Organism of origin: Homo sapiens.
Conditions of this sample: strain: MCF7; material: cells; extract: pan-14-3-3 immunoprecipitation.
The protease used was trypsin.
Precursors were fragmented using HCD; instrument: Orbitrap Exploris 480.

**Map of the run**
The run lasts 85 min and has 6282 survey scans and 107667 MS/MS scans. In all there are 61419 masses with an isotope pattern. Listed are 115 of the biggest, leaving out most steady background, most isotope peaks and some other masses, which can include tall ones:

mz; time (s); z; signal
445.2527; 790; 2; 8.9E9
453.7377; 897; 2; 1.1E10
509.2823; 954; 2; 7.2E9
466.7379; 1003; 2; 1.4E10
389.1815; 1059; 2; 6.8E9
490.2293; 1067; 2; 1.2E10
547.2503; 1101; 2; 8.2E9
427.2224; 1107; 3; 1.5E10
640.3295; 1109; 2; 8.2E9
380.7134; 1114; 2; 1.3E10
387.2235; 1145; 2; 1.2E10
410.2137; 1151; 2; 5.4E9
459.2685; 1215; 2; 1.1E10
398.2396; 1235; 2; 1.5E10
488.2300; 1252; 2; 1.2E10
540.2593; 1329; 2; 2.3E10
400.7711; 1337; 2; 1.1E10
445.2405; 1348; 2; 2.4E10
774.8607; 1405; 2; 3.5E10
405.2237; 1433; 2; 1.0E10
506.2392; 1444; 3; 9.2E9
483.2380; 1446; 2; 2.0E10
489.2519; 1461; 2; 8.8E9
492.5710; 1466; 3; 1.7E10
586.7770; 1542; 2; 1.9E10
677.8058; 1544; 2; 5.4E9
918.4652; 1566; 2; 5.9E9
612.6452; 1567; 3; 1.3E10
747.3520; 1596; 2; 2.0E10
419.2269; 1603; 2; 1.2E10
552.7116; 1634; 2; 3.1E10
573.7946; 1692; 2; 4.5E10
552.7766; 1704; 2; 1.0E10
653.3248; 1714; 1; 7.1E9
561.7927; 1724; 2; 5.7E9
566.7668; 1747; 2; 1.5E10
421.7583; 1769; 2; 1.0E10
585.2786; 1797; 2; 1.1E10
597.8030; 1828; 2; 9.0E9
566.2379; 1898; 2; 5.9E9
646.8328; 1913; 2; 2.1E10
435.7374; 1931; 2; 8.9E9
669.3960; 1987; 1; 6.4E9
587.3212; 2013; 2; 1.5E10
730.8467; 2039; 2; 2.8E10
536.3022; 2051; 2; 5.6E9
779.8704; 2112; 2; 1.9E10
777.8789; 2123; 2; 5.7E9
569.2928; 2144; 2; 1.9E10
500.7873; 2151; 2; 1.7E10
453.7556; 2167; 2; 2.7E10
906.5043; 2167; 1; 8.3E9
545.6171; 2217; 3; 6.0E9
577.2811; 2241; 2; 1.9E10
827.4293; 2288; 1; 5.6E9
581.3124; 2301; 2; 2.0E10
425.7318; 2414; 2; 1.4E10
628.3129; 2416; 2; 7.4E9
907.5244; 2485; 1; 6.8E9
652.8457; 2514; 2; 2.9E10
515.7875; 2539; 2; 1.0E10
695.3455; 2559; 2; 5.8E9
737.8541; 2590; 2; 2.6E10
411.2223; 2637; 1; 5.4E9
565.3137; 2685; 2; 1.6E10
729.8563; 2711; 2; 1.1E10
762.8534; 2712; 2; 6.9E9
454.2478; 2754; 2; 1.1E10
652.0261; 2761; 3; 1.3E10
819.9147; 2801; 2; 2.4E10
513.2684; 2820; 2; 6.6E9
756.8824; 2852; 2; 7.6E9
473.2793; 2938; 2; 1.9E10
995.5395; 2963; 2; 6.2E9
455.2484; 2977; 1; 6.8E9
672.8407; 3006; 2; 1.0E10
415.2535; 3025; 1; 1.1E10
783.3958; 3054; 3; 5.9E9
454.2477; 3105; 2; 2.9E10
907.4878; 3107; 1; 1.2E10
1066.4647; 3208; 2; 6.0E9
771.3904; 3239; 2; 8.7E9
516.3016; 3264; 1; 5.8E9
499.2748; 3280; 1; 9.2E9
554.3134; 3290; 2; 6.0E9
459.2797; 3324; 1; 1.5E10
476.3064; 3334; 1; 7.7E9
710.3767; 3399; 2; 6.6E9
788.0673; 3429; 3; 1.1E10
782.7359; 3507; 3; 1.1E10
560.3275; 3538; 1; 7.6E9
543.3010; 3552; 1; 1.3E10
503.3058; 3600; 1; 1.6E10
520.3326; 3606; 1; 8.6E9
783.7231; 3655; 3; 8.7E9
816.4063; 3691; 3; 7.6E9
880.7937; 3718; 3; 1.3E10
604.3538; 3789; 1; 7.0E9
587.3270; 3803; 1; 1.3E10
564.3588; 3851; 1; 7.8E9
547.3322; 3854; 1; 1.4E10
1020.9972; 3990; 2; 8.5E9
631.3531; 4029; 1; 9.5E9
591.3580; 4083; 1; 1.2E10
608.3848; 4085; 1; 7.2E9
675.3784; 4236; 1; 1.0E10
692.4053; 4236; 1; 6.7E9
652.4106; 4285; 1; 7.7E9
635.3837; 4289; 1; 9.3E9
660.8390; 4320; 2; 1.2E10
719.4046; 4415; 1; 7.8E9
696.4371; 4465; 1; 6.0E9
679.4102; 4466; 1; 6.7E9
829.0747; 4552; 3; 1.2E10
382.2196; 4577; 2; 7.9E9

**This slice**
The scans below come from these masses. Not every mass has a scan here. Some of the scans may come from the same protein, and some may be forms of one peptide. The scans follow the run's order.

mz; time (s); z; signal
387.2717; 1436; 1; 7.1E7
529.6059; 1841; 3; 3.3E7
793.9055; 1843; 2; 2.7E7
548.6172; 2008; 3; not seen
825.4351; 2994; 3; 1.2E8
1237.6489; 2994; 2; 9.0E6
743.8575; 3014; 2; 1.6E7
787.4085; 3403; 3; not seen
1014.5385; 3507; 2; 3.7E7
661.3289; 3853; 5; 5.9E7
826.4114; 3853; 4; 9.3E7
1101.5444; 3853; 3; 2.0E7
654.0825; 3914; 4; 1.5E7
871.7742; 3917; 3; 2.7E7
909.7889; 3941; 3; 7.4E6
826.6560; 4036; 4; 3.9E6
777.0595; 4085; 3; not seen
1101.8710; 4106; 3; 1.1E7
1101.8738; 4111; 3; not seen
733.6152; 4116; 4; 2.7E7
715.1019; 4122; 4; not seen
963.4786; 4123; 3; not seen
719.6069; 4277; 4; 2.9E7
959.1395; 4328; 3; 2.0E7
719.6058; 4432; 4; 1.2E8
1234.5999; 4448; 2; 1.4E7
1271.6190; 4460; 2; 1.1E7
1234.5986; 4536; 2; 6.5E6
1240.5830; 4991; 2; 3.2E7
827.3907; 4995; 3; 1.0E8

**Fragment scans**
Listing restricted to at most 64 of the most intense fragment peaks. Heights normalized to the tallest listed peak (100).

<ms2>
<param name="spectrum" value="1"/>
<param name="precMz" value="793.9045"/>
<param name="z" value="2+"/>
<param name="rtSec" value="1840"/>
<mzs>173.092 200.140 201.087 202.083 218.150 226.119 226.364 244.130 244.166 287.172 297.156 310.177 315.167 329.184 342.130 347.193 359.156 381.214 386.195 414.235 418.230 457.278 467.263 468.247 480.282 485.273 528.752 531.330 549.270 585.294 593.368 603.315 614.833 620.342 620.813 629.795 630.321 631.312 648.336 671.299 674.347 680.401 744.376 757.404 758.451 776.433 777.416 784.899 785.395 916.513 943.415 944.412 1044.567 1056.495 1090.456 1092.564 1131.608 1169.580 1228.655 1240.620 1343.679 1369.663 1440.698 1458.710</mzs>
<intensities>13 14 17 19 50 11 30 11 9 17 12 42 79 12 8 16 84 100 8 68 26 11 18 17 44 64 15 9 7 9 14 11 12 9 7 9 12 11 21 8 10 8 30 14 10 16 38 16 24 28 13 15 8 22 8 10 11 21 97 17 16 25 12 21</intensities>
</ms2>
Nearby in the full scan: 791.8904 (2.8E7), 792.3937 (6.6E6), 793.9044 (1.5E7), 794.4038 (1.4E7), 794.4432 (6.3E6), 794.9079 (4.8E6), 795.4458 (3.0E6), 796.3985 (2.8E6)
Marked peaks: internal AE-CO 173.092; y2-H2O 200.140; internal AE 201.087; y2 218.150; b2-H2O 226.119; b2 244.130; y3-H2O 329.184; b3-NH3 342.130; y3 347.193; b3 359.156; y4 418.230; b10++ 528.752; b11++ 585.294; y12++ 614.833; b12++ 620.813; b6 671.299; p-H2O++ 784.899; p-NH3++ 785.395; y9 916.513; b9 943.415; b9 13C 944.412; y10 1044.567; b10 1056.495; y11 1131.608; b11 1169.580; y12 1228.655; b12 1240.620; y13 1343.679; b13 1369.663; b14 1440.698; y14 1458.710
Best candidate: KDDPSQSANLLAEAK (99%)

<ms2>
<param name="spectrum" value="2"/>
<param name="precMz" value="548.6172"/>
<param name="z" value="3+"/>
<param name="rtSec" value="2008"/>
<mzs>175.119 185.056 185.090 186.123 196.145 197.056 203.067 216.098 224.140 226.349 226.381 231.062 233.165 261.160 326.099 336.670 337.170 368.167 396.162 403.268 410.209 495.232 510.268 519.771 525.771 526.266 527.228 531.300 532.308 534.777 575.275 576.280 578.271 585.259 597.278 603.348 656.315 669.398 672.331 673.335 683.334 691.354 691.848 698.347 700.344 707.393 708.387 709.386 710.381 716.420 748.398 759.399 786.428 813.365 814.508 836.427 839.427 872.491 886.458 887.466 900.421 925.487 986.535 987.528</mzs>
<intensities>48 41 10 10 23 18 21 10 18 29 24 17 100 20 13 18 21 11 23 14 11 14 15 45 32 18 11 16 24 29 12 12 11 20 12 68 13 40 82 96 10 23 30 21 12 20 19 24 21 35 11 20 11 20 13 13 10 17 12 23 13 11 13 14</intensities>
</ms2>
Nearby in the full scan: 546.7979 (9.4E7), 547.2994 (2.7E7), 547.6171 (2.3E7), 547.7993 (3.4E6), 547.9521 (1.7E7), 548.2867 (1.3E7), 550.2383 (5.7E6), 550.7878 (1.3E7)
Marked peaks: a2 203.067; b2 231.062; y3 403.268; y14+++ 510.268; y4 532.308; y5 603.348; y13++ 707.393
Best candidate: DDPSQSANLLAEAK(cam)K (30%); DDPSQSANLLAEAKK(cam) (5%)

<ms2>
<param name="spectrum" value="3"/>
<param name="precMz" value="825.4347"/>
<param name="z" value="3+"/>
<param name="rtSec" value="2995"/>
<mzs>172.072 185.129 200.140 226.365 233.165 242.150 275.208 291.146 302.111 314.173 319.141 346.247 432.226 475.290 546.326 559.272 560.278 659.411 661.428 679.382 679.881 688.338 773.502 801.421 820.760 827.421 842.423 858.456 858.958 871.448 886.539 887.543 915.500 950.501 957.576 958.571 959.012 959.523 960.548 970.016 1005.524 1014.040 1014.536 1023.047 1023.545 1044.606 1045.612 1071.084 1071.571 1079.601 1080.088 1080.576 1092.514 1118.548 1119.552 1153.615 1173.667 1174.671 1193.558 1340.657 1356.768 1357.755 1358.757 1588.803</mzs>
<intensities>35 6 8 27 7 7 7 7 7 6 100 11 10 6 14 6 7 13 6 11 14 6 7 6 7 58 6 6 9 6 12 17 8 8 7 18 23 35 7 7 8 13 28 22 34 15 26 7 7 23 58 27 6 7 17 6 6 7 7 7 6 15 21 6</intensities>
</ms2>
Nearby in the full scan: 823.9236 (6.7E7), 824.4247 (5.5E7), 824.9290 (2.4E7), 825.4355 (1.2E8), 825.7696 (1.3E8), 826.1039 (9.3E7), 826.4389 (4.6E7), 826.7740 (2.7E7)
Marked peaks: b2 172.072; y2 275.208; a3 291.146; b3-NH3 302.111; internal LAE 314.173; b3 319.141; y3 346.247; b4 432.226; y4 475.290; y5 546.326; b5 560.278; y6 659.411; y8 886.539; y9 957.576; y10 1044.606; b10 1118.548; y13 1356.768
Best candidate: NGFIQSLKDDPSQSANLLAEAKK (99%)

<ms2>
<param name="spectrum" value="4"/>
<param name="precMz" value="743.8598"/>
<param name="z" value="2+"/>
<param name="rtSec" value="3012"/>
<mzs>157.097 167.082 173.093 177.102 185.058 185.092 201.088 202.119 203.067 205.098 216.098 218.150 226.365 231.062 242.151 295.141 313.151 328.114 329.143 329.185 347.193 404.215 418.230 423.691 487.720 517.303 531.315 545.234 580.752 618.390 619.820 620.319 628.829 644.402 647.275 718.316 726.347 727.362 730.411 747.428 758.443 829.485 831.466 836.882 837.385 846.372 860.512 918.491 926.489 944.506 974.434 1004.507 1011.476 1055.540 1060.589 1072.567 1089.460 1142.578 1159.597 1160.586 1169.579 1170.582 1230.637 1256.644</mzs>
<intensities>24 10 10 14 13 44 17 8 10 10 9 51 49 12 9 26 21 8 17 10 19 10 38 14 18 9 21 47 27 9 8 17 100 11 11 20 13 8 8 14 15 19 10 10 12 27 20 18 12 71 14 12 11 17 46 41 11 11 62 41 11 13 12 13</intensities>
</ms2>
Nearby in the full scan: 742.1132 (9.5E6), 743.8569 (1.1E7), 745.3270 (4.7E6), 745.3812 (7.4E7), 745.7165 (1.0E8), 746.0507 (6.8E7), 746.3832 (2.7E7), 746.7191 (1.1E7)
Compared with scan 1, the neutral mass is about 100.09 Da lighter. The peaks in common include that scan's y2, y3 and y4.
Marked peaks: internal PS-CO 157.097; internal PS-H2O 167.082; internal AE-CO 173.093; internal PS 185.092; internal AE 201.088; a2 203.067; internal SQ 216.098; y2 218.150; b2 231.062; internal PSQ-H2O 295.141; internal PSQ 313.151; b3 328.114; y3-H2O 329.185; y3 347.193; y4 418.230; y5 531.315; y12-H2O++ 619.820; y12-NH3++ 620.319; y12++ 628.829; y6 644.402; y7 758.443; y8 829.485; y9-H2O 926.489; y9 944.506; y10-NH3 1055.540; y10 1072.567; y11-NH3 1142.578; y11 1159.597; y12 1256.644
Best candidate: DDPSQS(fo)ANLLAEAK (90%)

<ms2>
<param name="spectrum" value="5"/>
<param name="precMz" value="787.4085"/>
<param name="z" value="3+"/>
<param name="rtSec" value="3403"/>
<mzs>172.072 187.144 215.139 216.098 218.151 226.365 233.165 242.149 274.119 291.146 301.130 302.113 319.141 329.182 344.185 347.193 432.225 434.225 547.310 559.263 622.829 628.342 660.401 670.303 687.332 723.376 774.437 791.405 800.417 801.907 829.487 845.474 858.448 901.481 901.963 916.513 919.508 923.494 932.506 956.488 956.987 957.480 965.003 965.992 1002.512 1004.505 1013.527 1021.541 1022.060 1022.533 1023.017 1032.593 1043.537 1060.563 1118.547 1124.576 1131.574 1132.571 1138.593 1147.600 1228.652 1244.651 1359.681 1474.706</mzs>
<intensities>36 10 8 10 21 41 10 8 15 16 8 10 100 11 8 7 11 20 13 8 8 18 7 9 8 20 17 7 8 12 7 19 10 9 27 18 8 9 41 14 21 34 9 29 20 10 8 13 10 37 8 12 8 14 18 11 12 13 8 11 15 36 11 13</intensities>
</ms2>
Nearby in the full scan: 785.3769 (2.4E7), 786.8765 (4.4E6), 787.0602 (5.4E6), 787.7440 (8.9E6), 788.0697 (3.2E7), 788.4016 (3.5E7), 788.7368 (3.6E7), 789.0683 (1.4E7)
Marked peaks: no assignments
Best candidate: none found

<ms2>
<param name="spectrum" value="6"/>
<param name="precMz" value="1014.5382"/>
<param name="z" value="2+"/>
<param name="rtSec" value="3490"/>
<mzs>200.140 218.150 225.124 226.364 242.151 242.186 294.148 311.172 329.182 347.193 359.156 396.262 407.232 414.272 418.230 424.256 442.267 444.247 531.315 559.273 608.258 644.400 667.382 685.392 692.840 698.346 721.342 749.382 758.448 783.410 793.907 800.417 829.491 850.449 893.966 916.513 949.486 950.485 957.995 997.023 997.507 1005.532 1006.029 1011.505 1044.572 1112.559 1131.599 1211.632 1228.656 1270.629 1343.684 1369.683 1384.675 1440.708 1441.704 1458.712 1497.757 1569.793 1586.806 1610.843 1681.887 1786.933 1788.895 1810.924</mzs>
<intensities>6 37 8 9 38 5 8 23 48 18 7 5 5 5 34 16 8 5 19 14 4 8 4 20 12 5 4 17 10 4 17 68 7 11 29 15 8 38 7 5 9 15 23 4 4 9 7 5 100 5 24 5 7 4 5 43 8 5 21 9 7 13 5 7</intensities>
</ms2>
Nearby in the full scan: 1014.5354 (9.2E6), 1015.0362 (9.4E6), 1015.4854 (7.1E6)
Compared with scan 1, the neutral mass is about 441.27 Da heavier. Shared peaks include that scan's y3, y4, y9, y10, y11, y12, y13 and y14. Shifted by that mass: scan 1's b2 to 685.392 (b6 here), b3 to 800.417 (b7 here), b6 to 1112.559 (b10 here), b9 to 1384.675 (b13 here), b10 to 1497.757 (b14 here).
Marked peaks: y2-H2O 200.140; y2 218.150; b2-NH3 225.124; b2 242.151; internal LK 242.186; b3-H2O 311.172; b3 329.182; y3 347.193; internal KDD 359.156; a4 414.272; y4 418.230; b4-H2O 424.256; b4 442.267; internal SLKD 444.247; y5 531.315; y6 644.400; b6-H2O 667.382; b6 685.392; b13++ 692.840; y14-NH3++ 721.342; b14++ 749.382; y7 758.448; y15++ 793.907; b7 800.417; y16++ 850.449; y17++ 893.966; y9 916.513; y18-NH3++ 949.486; y18++ 957.995; p-H2O++ 1005.532; p-NH3++ 1006.029; y10 1044.572; b10 1112.559; y11 1131.599; y12-NH3 1211.632; y12 1228.656; b12 1270.629; y13 1343.684; b13 1384.675; y14-H2O 1440.708; y14-H2O 13C 1441.704; y14 1458.712; b14 1497.757; y15-NH3 1569.793; y15 1586.806; b15 1610.843; b16 1681.887; y17 1786.933; b17 1810.924
Best candidate: IQSLKDDPSQSANLLAEAK (99%)

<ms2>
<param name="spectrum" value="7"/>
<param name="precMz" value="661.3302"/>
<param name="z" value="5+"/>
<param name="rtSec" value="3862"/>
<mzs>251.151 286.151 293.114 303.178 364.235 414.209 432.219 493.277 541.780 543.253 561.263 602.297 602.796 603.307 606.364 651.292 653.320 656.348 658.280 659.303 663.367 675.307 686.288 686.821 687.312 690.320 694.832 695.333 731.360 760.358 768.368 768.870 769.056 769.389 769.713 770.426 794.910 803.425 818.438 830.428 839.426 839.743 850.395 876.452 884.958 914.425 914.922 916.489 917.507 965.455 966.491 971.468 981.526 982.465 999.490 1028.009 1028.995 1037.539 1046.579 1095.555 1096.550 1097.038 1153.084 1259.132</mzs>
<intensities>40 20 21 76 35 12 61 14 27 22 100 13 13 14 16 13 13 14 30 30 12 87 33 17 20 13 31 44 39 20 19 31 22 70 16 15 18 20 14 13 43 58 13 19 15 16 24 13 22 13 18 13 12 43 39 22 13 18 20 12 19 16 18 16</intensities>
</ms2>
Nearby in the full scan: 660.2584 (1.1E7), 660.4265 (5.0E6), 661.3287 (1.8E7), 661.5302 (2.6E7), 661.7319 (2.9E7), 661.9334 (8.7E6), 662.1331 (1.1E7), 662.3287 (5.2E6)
Marked peaks: y2-NH3 286.151; y2 303.178; internal ILH 364.235; y3-H2O 414.209; y3 432.219; internal EILH 493.277; y4-H2O 543.253; y4 561.263; b10++ 602.297; b10++ 13C 602.796; y5-NH3 658.280; y5 675.307; b6 690.320; b12++ 694.832; b12++ 13C 695.333; b13++ 768.368; b13++ 13C 768.870; b15++ 914.425; b15++ 13C 914.922; y8-NH3 982.465; y8 999.490; y9-NH3 1095.555
Best candidate: ADNKFNKEQQNAFYEILHLPNLNEEQR (90%)

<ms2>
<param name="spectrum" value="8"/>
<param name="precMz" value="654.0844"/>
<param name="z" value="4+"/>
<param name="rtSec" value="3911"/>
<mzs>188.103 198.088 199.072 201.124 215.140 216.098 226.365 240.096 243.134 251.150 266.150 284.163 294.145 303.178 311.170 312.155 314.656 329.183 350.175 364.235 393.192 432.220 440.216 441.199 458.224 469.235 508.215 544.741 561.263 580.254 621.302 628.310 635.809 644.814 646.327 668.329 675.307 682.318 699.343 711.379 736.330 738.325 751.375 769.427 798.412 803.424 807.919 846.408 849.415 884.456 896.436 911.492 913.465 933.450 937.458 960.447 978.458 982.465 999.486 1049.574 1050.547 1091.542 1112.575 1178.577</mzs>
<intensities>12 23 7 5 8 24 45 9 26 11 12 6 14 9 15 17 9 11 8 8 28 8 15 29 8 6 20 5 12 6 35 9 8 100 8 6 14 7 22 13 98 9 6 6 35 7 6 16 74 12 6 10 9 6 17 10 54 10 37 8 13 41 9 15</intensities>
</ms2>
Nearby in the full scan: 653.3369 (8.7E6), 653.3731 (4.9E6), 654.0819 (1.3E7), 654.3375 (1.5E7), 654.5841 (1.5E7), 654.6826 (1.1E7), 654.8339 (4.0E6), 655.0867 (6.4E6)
Against scan 7, this peptide measures about 689.31 Da lighter. Recurring here: that scan's y2, y3, y4, y5 and y8. Moved by the same mass, divided by the ion's charge: that scan's b12++ to 350.175 (b6++ here).
Marked peaks: y2 303.178; b5++ 314.656; b6++ 350.175; internal ILH 364.235; y3 432.220; y4 561.263; b5 628.310; y5 675.307; b6-NH3 682.318; b6 699.343; b12++ 751.375; b13++ 807.919; b7 846.408; y14++ 884.456; b15++ 913.465; y8-NH3 982.465; y8 999.486; b18++ 1091.542; y9 1112.575
Best candidate: KEQQNAFYEILHLPNLNEEQR (99%)

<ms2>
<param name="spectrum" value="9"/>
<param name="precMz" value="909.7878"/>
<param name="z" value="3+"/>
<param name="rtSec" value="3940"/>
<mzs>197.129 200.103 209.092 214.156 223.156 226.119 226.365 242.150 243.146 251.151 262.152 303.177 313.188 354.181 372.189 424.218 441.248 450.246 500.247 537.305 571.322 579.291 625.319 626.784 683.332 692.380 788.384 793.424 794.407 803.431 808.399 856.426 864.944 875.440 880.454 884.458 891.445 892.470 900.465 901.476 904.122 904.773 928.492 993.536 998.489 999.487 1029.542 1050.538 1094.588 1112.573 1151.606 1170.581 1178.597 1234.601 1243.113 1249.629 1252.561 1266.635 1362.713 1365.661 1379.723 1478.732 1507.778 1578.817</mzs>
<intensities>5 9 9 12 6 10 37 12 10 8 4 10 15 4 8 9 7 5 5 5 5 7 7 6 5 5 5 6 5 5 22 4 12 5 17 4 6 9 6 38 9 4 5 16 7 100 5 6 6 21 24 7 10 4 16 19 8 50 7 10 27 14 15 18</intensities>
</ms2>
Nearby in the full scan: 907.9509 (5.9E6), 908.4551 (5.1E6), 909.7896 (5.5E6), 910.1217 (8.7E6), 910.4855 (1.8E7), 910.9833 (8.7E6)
Against scan 8, this peptide measures about 114.03 Da heavier. Recurring here: that scan's y2, y8, y9 and y14++. Shifted by that mass, divided by the ion's charge: that scan's b12++ to 808.399 (b13++ here), b13++ to 864.944 (b14++ here).
Marked peaks: internal LH-CO 223.156; b2-NH3 226.119; b2 243.146; internal LH 251.151; y2 303.177; b3-H2O 354.181; b3 372.189; b4 500.247; y10++ 625.319; b10++ 626.784; b11++ 683.332; y6 788.384; y13-NH3++ 794.407; b13++ 808.399; b14-NH3++ 856.426; b14++ 864.944; y14++ 884.458; p-NH3+++ 904.122; y8 999.487; y17++ 1050.538; y9 1112.573; y19++ 1178.597; y20-NH3++ 1234.601; y20++ 1243.113; y10 1249.629; b10 1252.561; y11 1362.713; b12 1478.732
Best candidate: NKEQQNAFYEILHLPNLNEEQR (99%)

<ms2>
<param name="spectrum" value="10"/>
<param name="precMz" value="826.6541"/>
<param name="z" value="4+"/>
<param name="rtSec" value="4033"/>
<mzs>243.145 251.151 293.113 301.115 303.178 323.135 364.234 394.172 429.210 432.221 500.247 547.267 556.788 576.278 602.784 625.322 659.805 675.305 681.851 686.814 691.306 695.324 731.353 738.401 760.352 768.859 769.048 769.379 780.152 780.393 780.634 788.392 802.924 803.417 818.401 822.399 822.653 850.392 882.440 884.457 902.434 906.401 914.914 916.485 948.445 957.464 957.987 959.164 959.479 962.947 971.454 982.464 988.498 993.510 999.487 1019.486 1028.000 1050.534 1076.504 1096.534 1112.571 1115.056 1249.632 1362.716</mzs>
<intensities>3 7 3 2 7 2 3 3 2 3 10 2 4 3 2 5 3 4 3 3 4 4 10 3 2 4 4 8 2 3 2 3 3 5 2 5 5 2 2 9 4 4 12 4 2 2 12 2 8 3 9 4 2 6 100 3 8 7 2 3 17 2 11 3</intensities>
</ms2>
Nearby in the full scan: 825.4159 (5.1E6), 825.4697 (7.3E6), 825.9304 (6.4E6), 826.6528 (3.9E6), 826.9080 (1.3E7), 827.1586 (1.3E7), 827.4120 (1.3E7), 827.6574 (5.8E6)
Against scan 7, this peptide measures about 0.97 Da heavier. The peaks in common include scan 7's y2, y3, y5 and y8. Shifted by that mass, divided by the ion's charge: scan 7's b6 to 691.306, b10++ to 602.784, b12++ to 695.324, b13++ to 768.859, b15++ to 914.914.
Marked peaks: internal NK 243.145; internal LH 251.151; internal YE 293.113; b3 301.115; y2 303.178; internal ILH 364.234; b4 429.210; y3 432.221; y8++ 500.247; y9++ 556.788; b5 576.278; b10++ 602.784; y10++ 625.322; b11++ 659.805; y5 675.305; b12-NH3++ 686.814; b6 691.306; b12++ 695.324; b18+++ 731.353; y12++ 738.401; b13-NH3++ 760.352; b13++ 768.859; b19+++ 769.048; b19+++ 13C 769.379; y6 788.392; y13++ 802.924; p-NH3++++ 822.399; p-NH3++++ 13C 822.653; b14++ 850.392; y14++ 884.457; y7 902.434; b15-NH3++ 906.401; b15++ 914.914; b8 948.445; y15++ 957.987; b16-NH3++ 962.947; b16++ 971.454; y8-NH3 982.464; y16++ 993.510; y8 999.487; b17-NH3++ 1019.486; b17++ 1028.000; y17++ 1050.534; b9 1076.504; b18++ 1096.534; y9 1112.571; y10 1249.632; y11 1362.716
Best candidate: ADNKFN(deam)KEQQNAFYEILHLPNLNEEQR (98%)

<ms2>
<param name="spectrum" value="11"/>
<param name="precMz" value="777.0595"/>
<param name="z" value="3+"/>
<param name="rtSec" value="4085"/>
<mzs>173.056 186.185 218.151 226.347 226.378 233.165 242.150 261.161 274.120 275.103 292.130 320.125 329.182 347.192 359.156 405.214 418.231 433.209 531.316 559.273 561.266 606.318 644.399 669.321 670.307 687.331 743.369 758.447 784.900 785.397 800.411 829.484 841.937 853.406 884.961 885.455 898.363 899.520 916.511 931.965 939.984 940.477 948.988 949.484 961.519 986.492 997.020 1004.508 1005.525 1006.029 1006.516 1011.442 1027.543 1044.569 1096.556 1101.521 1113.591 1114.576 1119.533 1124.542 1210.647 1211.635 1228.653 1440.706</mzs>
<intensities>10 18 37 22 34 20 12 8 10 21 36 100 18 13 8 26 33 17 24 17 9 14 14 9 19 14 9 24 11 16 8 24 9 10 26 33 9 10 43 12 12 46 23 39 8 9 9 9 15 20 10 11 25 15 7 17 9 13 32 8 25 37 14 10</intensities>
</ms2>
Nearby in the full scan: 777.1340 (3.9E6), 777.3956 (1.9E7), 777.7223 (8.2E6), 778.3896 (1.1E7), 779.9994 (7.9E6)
Marked peaks: y2 218.151; internal FI-CO 233.165; internal IQ 242.150; internal FI 261.161; y3-H2O 329.182; y3 347.192; internal KDD 359.156; y4 418.231; y5 531.316; y12++ 606.318; y6 644.399; b7-NH3 743.369; y7 758.447; y15++ 785.397; y8 829.484; y16++ 841.937; y17++ 885.455; y9 916.511; y18-H2O++ 940.477; y18++ 949.484; b9-NH3 986.492; y19-H2O++ 997.020; y19++ 1006.029; y10 1027.543; y11-H2O 1096.556; b10-NH3 1101.521; y11 1114.576; y12 1211.635
Best candidate: NGFIQSLKDDPSQ(-nh3)SANLLAEAK (50%)

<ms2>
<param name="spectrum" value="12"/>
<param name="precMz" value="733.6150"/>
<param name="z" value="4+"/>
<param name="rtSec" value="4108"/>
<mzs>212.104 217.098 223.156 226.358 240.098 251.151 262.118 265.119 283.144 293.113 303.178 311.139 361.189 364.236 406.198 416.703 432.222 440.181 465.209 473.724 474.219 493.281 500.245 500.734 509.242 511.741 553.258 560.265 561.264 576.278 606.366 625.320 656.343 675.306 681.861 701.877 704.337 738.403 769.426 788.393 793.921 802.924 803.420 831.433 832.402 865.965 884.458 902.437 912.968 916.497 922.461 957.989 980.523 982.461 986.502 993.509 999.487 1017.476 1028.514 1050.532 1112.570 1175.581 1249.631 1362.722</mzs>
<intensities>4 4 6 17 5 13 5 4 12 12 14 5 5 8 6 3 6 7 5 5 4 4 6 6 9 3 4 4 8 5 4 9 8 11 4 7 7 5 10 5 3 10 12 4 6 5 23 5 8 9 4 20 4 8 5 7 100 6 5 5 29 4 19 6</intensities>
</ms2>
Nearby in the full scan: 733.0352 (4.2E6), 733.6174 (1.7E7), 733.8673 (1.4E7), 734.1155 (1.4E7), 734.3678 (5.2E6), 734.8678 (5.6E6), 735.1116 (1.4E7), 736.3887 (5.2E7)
Compared with scan 9, this peptide measures about 204.09 Da heavier. Recurring here: scan 9's y6, y8, y9, y10, y10++, y11, y14++ and y17++. Moved by the same mass: scan 9's b3 to 576.278 (b4 here), b4 to 704.337 (b5 here).
Marked peaks: internal PN 212.104; internal LH-CO 223.156; internal LH 251.151; b2 262.118; internal YE-CO 265.119; internal FY-CO 283.144; internal YE 293.113; y2 303.178; internal FY 311.139; internal ILH 364.236; internal YEI 406.198; b6++ 416.703; y3 432.222; internal FYE 440.181; b7-NH3++ 465.209; b7++ 473.724; internal EILH 493.281; y8++ 500.245; b8-NH3++ 500.734; b8++ 509.242; y4 561.264; b4 576.278; y10++ 625.320; y5 675.306; y11++ 681.861; b5 704.337; y12++ 738.403; y6 788.393; y13-H2O++ 793.921; y13++ 802.924; y13++ 13C 803.420; b6 832.402; y14++ 884.458; y7 902.437; y15++ 957.989; y8-NH3 982.461; y16++ 993.509; y8 999.487; b8 1017.476; y17++ 1050.532; y9 1112.570; y10 1249.631; y11 1362.722
Best candidate: FNK(cam)EQQNAFYEILHLPNLNEEQR (50%); FNKE(cam)QQNAFYEILHLPNLNEEQR (20%)

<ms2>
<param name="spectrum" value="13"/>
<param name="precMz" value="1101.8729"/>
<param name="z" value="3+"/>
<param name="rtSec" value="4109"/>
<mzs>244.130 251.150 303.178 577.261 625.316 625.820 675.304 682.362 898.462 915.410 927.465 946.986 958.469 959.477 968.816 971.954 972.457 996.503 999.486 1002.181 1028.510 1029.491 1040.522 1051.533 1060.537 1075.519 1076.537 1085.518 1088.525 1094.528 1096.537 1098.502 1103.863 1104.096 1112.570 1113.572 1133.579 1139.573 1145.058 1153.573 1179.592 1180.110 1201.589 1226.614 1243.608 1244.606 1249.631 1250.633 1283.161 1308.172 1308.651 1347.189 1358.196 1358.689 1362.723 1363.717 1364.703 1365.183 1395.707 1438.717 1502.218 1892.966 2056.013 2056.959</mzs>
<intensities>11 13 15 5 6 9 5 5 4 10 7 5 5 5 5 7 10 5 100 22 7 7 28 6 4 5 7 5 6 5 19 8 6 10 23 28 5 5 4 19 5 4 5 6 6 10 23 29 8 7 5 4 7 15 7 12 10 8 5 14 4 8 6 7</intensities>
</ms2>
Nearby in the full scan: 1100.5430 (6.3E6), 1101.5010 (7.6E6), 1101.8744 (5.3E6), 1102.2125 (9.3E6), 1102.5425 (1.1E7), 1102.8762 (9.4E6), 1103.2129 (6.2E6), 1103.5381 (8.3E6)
Same neutral mass as scan 10, at another charge. A modification may sit on another residue here, which would move the fragments between the two sites. Shared peaks include that scan's b18++, y2, y5, y8, y9, y10, y10++ and y11.
Marked peaks: y2 303.178; y10++ 625.316; y10++ 13C 625.820; y5 675.304; y8 999.486; b9 1075.519; b18++ 1096.537; y9 1112.570; y9 13C 1113.572; b20++ 1201.589; y20++ 1243.608; y10 1249.631; y10 13C 1250.633; y11 1362.723; y11 13C 1363.717
Best candidate: ADNKFNKEQQN(deam)AFYEILHLPNLNEEQR (60%); ADNKFNKEQQ(deam)NAFYEILHLPNLNEEQR (15%); ADN(deam)KFNKEQQNAFYEILHLPNLNEEQR (10%)

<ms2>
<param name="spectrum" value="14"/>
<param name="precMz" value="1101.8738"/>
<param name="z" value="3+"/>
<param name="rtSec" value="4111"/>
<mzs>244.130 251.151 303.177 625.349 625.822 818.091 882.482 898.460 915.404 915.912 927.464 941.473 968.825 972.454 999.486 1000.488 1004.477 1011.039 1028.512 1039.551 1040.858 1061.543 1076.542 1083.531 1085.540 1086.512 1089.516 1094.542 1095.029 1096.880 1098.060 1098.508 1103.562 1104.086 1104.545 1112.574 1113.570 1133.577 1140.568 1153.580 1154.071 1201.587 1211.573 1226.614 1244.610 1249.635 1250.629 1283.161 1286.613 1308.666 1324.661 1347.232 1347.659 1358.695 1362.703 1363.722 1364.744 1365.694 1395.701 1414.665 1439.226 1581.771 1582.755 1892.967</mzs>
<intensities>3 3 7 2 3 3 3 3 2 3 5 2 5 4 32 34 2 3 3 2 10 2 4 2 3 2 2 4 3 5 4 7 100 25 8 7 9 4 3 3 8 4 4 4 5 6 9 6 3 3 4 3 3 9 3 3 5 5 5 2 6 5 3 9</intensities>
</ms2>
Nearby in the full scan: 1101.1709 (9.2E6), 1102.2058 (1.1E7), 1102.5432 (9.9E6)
Marked peaks: y2 303.177; y10++ 625.822; y8 1000.488; y9 1113.570; b21-H2O++ 1249.635; y10 1250.629; y11 1363.722
Best candidate: ADNKFNKEQQNAFYEILHLPN(deam)LNEEQR (30%); ADNKFNKEQQNAFYEILHLPNLN(deam)EEQR (25%)

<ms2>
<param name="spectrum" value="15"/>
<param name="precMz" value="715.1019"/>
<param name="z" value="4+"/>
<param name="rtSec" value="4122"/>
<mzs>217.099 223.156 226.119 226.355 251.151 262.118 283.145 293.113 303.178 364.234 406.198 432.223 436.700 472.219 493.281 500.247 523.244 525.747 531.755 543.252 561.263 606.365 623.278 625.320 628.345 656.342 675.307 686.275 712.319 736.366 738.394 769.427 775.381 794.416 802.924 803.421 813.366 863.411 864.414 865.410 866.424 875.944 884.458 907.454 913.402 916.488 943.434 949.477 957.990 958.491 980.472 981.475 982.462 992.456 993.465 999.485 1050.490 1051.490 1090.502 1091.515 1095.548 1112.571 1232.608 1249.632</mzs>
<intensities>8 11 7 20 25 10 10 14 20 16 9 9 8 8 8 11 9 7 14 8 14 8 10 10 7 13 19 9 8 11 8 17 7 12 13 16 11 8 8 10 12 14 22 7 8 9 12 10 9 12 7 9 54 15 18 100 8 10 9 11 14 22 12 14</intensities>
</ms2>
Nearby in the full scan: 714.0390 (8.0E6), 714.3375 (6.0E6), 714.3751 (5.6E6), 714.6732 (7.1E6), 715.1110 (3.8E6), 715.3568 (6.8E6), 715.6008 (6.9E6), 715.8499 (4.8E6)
Relative to scan 9, the neutral mass is about 130.04 Da heavier. Recurring here: scan 9's y2, y8, y9, y10, y10++ and y14++.
Marked peaks: internal LH-CO 223.156; internal LH 251.151; b2 262.118; internal YE 293.113; y2 303.178; internal ILH 364.234; internal YEI 406.198; y3 432.223; b7++ 436.700; b8++ 472.219; internal EILH 493.281; y8++ 500.247; y4-H2O 543.252; y4 561.263; y10++ 625.320; y5 675.307; b6 775.381; y13-NH3++ 794.416; y13++ 802.924; y13++ 13C 803.421; b14-H2O++ 864.414; y14-NH3++ 875.944; y14++ 884.458; b8 943.434; y15-NH3++ 949.477; y15++ 957.990; y15++ 13C 958.491; y8-H2O 981.475; y8-NH3 982.462; y8 999.485; b9 1090.502; b9 13C 1091.515; y9-NH3 1095.548; y9 1112.571; y10-NH3 1232.608; y10 1249.632
Best candidate: FNKEQQN(-nh3)AFYEILHLPNLNEEQR (60%); FNKEQ(-nh3)QNAFYEILHLPNLNEEQR (5%); FNKEQQ(-nh3)NAFYEILHLPNLNEEQR (5%)

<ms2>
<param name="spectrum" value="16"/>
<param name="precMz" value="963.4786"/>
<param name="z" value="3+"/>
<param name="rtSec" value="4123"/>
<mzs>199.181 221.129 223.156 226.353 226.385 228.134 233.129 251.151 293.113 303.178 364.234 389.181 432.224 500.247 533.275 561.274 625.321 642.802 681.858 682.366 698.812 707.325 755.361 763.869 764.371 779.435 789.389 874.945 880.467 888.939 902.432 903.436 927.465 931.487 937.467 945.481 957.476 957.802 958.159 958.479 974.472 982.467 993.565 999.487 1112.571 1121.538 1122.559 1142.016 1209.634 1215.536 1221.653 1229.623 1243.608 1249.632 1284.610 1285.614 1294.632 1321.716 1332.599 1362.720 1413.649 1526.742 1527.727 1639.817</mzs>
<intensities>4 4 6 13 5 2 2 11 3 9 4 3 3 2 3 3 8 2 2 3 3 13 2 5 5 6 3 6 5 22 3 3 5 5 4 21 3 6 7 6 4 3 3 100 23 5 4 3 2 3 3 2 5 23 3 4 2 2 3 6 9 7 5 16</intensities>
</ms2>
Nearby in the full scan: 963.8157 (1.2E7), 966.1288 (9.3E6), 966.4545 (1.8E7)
Against scan 9, this peptide measures about 161.07 Da heavier. The peaks in common include that scan's y2, y8, y9, y10, y10++ and y11. Moved by the same mass, divided by the ion's charge: that scan's b10 to 1413.649 (b11 here), b10++ to 707.325 (b11++ here), b11++ to 763.869 (b12++ here), b12 to 1639.817 (b13 here), b13++ to 888.939 (b14++ here).
Marked peaks: internal LH-CO 223.156; internal NL 228.134; internal LH 251.151; internal YE 293.113; y2 303.178; internal ILH 364.234; y3 432.224; y8++ 500.247; b4 533.275; y4 561.274; y10++ 625.321; b10++ 642.802; y11++ 681.858; y11++ 13C 682.366; b11-NH3++ 698.812; b11++ 707.325; b12-NH3++ 755.361; b12++ 763.869; b12++ 13C 764.371; b6 789.389; b14++ 888.939; y7 902.432; b7 903.436; b15++ 945.481; p-H2O+++ 957.476; p-NH3+++ 957.802; b8 974.472; y8-NH3 982.467; y8 999.487; y9 1112.571; b9 1121.538; y10 1249.632; b10 1284.610; b10 13C 1285.614; y11 1362.720; b11 1413.649; b12 1526.742; b13 1639.817
Best candidate: FNK(me)EQQNAFYEILHLPNLNEEQR (50%); FNKE(me)QQNAFYEILHLPNLNEEQR (35%)

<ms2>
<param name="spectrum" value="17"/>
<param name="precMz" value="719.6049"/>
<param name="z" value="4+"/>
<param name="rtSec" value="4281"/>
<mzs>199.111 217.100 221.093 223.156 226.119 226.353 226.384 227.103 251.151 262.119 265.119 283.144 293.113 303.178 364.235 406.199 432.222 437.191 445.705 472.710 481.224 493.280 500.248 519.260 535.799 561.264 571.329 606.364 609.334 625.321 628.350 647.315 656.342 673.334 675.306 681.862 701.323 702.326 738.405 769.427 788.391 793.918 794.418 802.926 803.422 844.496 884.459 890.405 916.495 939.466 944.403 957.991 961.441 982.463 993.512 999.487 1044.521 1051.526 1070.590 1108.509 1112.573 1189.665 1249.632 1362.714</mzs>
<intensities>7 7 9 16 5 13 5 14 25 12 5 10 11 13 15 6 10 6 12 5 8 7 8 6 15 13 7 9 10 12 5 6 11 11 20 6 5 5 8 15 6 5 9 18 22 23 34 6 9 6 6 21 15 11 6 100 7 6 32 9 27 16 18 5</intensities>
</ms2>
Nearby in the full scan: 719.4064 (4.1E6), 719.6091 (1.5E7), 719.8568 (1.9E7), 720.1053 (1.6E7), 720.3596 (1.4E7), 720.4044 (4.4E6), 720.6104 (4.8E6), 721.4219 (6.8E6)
Compared with scan 10, this peptide measures about 428.20 Da lighter. Recurring here: scan 10's y10, y10++, y11, y12++, y13++, y14++, y15++ and y16++. Shifted by that mass, divided by the ion's charge: scan 10's b11++ to 445.705 (b7++ here), b12++ to 481.224 (b8++ here).
Marked peaks: internal LH-CO 223.156; internal LH 251.151; b2 262.119; internal YE-CO 265.119; internal YE 293.113; y2 303.178; internal ILH 364.235; internal YEI 406.199; y3 432.222; b7-NH3++ 437.191; b7++ 445.705; b8-NH3++ 472.710; b8++ 481.224; internal EILH 493.280; y8++ 500.248; b4 519.260; y4 561.264; y10++ 625.321; b5 647.315; y5 675.306; y11++ 681.862; y12++ 738.405; y6 788.391; y13-H2O++ 793.918; y13-NH3++ 794.418; y13++ 802.926; y13++ 13C 803.422; y14++ 884.459; b7 890.405; y15++ 957.991; b8 961.441; y8-NH3 982.463; y16++ 993.512; y8 999.487; b17++ 1044.521; b9 1108.509; y9 1112.573; y10 1249.632; y11 1362.714
Best candidate: FNKEQQN(deam)AFYEILHLPNLNEEQR (70%); FNKEQQ(deam)NAFYEILHLPNLNEEQR (25%)

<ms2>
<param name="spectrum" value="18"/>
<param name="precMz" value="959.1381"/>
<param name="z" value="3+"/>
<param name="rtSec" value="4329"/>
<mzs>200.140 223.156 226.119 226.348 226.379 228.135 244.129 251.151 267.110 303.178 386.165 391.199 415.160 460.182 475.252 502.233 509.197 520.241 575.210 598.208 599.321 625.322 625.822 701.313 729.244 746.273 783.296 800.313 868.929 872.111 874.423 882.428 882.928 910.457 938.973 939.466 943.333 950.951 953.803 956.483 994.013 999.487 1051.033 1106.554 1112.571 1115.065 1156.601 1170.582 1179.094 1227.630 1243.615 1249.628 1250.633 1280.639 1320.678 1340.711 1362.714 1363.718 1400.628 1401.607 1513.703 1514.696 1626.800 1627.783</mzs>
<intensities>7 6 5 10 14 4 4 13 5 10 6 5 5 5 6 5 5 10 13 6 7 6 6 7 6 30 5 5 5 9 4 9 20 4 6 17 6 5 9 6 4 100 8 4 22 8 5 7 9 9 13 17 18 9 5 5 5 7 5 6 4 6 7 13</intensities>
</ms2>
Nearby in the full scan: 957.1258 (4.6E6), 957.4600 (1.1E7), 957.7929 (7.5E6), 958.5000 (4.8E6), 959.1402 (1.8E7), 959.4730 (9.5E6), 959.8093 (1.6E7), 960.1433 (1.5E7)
Relative to scan 10, the neutral mass is about 428.19 Da lighter. Shared peaks include scan 10's y2, y8, y9, y10, y10++ and y11. Shifted by that mass, divided by the ion's charge: scan 10's b18++ to 882.428 (b14++ here).
Marked peaks: y2 303.178; b4-NH3 502.233; y10++ 625.322; y10++ 13C 625.822; y21+++ 872.111; b14++ 882.428; b15++ 938.973; y8 999.487; y17++ 1051.033; y18-NH3++ 1106.554; y9 1112.571; y18++ 1115.065; y19-NH3++ 1170.582; y19++ 1179.094; y20++ 1243.615; y10 1249.628; y10 13C 1250.633; y11 1362.714; y11 13C 1363.718; b11 1400.628; b12 1513.703; b12 13C 1514.696; b13 1626.800
Best candidate: FNKEQQN(deam)AFYEILHLPNLNEEQR (55%); FN(deam)KEQQNAFYEILHLPNLNEEQR (25%)

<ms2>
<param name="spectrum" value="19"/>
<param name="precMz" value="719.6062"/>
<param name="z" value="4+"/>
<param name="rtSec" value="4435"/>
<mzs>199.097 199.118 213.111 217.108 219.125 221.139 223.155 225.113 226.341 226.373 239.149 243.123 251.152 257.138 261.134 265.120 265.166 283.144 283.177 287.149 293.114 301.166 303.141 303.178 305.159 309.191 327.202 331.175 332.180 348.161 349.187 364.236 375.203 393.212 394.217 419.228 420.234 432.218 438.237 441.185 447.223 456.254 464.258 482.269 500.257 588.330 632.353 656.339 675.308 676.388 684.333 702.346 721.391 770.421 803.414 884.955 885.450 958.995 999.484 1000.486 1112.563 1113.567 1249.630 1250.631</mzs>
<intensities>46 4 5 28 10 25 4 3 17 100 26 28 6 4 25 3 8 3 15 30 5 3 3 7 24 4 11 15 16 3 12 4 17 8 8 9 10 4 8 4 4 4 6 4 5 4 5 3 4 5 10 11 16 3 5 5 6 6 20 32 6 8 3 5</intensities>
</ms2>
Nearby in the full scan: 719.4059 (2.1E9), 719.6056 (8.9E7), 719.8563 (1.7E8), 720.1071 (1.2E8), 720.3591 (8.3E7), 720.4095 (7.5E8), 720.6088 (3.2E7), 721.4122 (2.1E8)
Against scan 10, this peptide measures about 428.19 Da lighter. The peaks in common include that scan's y2, y3 and y5.
Marked peaks: y2 303.178; y3 432.218; y5 675.308; y13++ 803.414; y14++ 884.955; y14++ 13C 885.450; y8 1000.486; y9 1113.567; y10 1250.631
Best candidate: FNKEQQNAFYEILHLPN(deam)LNEEQR (55%)

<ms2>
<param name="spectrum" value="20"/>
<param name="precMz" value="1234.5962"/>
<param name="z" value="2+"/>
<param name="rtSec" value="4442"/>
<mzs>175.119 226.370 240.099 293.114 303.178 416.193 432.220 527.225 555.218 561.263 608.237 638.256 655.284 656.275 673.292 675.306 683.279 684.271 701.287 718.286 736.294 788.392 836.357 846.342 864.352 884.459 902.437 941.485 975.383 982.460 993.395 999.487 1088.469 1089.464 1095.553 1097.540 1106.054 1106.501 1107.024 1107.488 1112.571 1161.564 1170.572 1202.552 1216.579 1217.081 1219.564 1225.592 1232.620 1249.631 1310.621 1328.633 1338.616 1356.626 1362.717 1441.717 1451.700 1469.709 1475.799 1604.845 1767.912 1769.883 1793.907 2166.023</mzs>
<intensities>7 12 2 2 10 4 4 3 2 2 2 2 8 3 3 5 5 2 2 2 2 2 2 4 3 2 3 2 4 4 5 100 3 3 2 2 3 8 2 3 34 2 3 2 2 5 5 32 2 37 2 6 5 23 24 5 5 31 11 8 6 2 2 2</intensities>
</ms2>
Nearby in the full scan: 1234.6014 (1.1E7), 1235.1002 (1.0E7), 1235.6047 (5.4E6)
Marked peaks: y1 175.119; b2-H2O 240.099; internal YE 293.114; y2 303.178; y3 432.220; y4 561.263; a6 673.292; y5 675.306; b6-H2O 683.279; b6-NH3 684.271; b6 701.287; y6 788.392; a7 836.357; b7-H2O 846.342; b7 864.352; y14++ 884.459; y7 902.437; b8-H2O 975.383; y8-NH3 982.460; b8 993.395; y8 999.487; b9-H2O 1088.469; b9-NH3 1089.464; y9-NH3 1095.553; y18-NH3++ 1097.540; y18++ 1106.054; y9 1112.571; y19-NH3++ 1161.564; b10 1219.564; p-H2O++ 1225.592; y10 1249.631; a11 1328.633; b11-H2O 1338.616; b11 1356.626; y11 1362.717; a12 1441.717; b12-H2O 1451.700; b12 1469.709; y12 1475.799; y13 1604.845; y14 1767.912; b18 2166.023
Best candidate: EQQN(-nh3)AFYEILHLPNLNEEQR (45%); EQQ(-nh3)NAFYEILHLPNLNEEQR (30%)

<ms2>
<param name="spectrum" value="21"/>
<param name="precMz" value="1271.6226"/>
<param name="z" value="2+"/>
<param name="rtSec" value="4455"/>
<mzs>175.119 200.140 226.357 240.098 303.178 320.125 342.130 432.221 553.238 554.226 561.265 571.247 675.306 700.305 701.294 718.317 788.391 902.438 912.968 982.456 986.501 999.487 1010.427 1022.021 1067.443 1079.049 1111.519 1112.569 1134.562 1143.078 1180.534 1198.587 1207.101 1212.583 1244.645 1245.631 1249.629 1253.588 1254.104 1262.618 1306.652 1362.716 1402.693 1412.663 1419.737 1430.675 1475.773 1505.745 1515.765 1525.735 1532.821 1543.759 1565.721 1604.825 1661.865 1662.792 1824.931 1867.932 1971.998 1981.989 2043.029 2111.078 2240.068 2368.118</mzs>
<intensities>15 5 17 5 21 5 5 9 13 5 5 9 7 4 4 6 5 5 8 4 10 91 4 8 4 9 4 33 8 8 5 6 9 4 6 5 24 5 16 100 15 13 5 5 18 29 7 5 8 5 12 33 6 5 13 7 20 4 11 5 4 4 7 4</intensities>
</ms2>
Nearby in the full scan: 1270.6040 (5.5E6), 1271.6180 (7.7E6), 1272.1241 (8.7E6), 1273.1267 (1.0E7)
Against scan 8, this peptide measures about 71.08 Da lighter. The peaks in common include that scan's y2, y3, y4, y5, y8 and y9.
Marked peaks: y1 175.119; b2-H2O 240.098; y2 303.178; y3 432.221; b5-H2O 553.238; b5-NH3 554.226; y4 561.265; b5 571.247; y5 675.306; b6-H2O 700.305; b6-NH3 701.294; b6 718.317; y6 788.391; y7 902.438; y14++ 912.968; y8-NH3 982.456; y15++ 986.501; y8 999.487; b8 1010.427; y16++ 1022.021; y17++ 1079.049; y9 1112.569; y18-NH3++ 1134.562; y18++ 1143.078; y19-NH3++ 1198.587; y19++ 1207.101; p-H2O++ 1262.618; y10 1306.652; b11-H2O 1412.663; y11 1419.737; b11 1430.675; a12 1515.765; b12-H2O 1525.735; y12 1532.821; b12 1543.759; y13 1661.865; y14 1824.931; b15 1867.932; y15 1971.998; b16 1981.989; y16 2043.029; b18 2240.068; b19 2368.118
Best candidate: EQQNAFYEILH(cam)LPNLNEEQR (65%)

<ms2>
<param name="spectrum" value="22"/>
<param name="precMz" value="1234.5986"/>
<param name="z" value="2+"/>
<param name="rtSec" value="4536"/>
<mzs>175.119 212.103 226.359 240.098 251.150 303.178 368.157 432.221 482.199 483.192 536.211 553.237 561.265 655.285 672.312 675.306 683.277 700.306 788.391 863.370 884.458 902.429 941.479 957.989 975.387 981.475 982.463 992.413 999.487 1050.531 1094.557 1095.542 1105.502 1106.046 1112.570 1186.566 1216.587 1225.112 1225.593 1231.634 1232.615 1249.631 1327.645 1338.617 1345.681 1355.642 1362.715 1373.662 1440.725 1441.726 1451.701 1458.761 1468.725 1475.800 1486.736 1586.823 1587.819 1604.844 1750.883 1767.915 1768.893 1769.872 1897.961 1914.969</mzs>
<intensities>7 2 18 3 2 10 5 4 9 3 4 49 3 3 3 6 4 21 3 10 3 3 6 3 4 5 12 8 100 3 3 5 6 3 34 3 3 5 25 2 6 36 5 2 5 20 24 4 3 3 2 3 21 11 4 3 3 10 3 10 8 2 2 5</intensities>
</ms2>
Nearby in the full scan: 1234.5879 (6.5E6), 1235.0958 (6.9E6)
Marked peaks: no assignments
Best candidate: unidentified

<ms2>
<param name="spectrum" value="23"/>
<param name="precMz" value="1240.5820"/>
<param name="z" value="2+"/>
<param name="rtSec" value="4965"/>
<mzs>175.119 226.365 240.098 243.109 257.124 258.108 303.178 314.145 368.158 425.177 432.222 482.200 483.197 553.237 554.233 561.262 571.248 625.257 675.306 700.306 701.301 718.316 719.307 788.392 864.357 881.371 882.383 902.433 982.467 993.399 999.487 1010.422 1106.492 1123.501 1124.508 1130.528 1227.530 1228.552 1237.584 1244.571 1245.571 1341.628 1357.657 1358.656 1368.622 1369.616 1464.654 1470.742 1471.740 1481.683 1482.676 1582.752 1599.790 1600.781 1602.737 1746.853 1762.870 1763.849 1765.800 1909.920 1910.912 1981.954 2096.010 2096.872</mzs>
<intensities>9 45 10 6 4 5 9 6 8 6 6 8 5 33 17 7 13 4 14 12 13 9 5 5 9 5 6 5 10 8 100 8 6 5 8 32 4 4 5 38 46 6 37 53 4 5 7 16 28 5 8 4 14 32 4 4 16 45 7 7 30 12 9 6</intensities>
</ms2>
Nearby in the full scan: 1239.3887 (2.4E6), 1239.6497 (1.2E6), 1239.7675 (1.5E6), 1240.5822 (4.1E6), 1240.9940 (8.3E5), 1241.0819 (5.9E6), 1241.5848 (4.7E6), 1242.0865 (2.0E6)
Marked peaks: y1 175.119; b2-H2O 240.098; internal QN 243.109; internal QQ 257.124; b2 258.108; y2 303.178; internal QNA 314.145; b3-H2O 368.158; y3 432.222; b4-H2O 482.200; b5-H2O 553.237; y4 561.262; b5 571.248; y5 675.306; b6-H2O 700.306; b6 718.316; y6 788.392; b7-NH3 864.357; y7 902.433; y8-NH3 982.467; b8-NH3 993.399; y8 999.487; b8 1010.422; b9 1123.501; y9 1130.528; y10 1244.571; y10 13C 1245.571; y11 1357.657; y11 13C 1358.656; b12-NH3 1464.654; y12 1470.742; y12 13C 1471.740; b12 1481.683; b12 13C 1482.676; y13-NH3 1582.752; y13 1599.790; y15 1909.920
Best candidate: EQQNAFYEILNMPNLNEEQR (99%)

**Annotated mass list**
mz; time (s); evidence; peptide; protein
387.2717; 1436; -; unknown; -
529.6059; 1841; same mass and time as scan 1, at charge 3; KDDPSQSANLLAEAK; spa of Staphylococcus aureus, a contaminant
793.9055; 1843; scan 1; KDDPSQSANLLAEAK; spa of Staphylococcus aureus, a contaminant
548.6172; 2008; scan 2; DDPSQSANLLAEAK(cam)K (only a guess); spa of Staphylococcus aureus, a contaminant, if the peptide is right
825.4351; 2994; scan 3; NGFIQSLKDDPSQSANLLAEAKK; spa of Staphylococcus aureus, a contaminant
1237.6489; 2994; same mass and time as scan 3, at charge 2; NGFIQSLKDDPSQSANLLAEAKK; spa of Staphylococcus aureus, a contaminant
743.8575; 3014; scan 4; DDPSQS(fo)ANLLAEAK; spa of Staphylococcus aureus, a contaminant
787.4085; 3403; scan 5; unknown; -
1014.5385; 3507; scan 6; IQSLKDDPSQSANLLAEAK; spa of Staphylococcus aureus, a contaminant
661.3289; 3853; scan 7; ADNKFNKEQQNAFYEILHLPNLNEEQR; spa of Staphylococcus aureus, a contaminant
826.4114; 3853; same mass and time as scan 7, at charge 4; ADNKFNKEQQNAFYEILHLPNLNEEQR; spa of Staphylococcus aureus, a contaminant
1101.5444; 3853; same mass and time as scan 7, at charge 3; ADNKFNKEQQNAFYEILHLPNLNEEQR; spa of Staphylococcus aureus, a contaminant
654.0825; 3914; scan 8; KEQQNAFYEILHLPNLNEEQR; spa of Staphylococcus aureus, a contaminant
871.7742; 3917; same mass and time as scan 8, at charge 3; KEQQNAFYEILHLPNLNEEQR; spa of Staphylococcus aureus, a contaminant
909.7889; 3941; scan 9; NKEQQNAFYEILHLPNLNEEQR; spa of Staphylococcus aureus, a contaminant
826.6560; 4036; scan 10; ADNKFN(deam)KEQQNAFYEILHLPNLNEEQR; spa of Staphylococcus aureus, a contaminant
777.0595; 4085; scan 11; NGFIQSLKDDPSQ(-nh3)SANLLAEAK (only a guess); spa of Staphylococcus aureus, a contaminant, if the peptide is right
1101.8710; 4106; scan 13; ADNKFNKEQQN(deam)AFYEILHLPNLNEEQR (site uncertain); spa of Staphylococcus aureus, a contaminant
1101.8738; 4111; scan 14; ADNKFNKEQQNAFYEILHLPN(deam)LNEEQR (only a guess); spa of Staphylococcus aureus, a contaminant, if the peptide is right
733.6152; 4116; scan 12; FNK(cam)EQQNAFYEILHLPNLNEEQR (uncertain); spa of Staphylococcus aureus, a contaminant, if the peptide is right
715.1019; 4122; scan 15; FNKEQQN(-nh3)AFYEILHLPNLNEEQR (uncertain); spa of Staphylococcus aureus, a contaminant, if the peptide is right
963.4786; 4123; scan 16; FNK(me)EQQNAFYEILHLPNLNEEQR (site uncertain); spa of Staphylococcus aureus, a contaminant
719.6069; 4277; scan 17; FNKEQQN(deam)AFYEILHLPNLNEEQR (site uncertain); spa of Staphylococcus aureus, a contaminant
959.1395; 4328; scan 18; FNKEQQN(deam)AFYEILHLPNLNEEQR (uncertain); spa of Staphylococcus aureus, a contaminant, if the peptide is right
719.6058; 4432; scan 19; FNKEQQNAFYEILHLPN(deam)LNEEQR (uncertain); spa of Staphylococcus aureus, a contaminant, if the peptide is right
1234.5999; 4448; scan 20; EQQN(-nh3)AFYEILHLPNLNEEQR (only a guess); spa of Staphylococcus aureus, a contaminant, if the peptide is right
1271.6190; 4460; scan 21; EQQNAFYEILH(cam)LPNLNEEQR (uncertain); spa of Staphylococcus aureus, a contaminant, if the peptide is right
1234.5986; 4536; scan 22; unknown; -
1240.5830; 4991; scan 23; EQQNAFYEILNMPNLNEEQR; spa of Staphylococcus aureus, a contaminant
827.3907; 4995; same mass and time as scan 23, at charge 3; EQQNAFYEILNMPNLNEEQR; spa of Staphylococcus aureus, a contaminant

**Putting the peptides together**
- Scans 1, 3, 4, 6, 7, 8, 9, 10, 13, 16, 17 and 23: 9 peptides of Immunoglobulin G-binding protein A (spa, P38507, Staphylococcus aureus), a common contaminant. These scans cover residues 161-203 and 212-238 of its 508 residues. Scans 2, 11, 12, 14, 15, 18, 19, 20 and 21 may belong here too.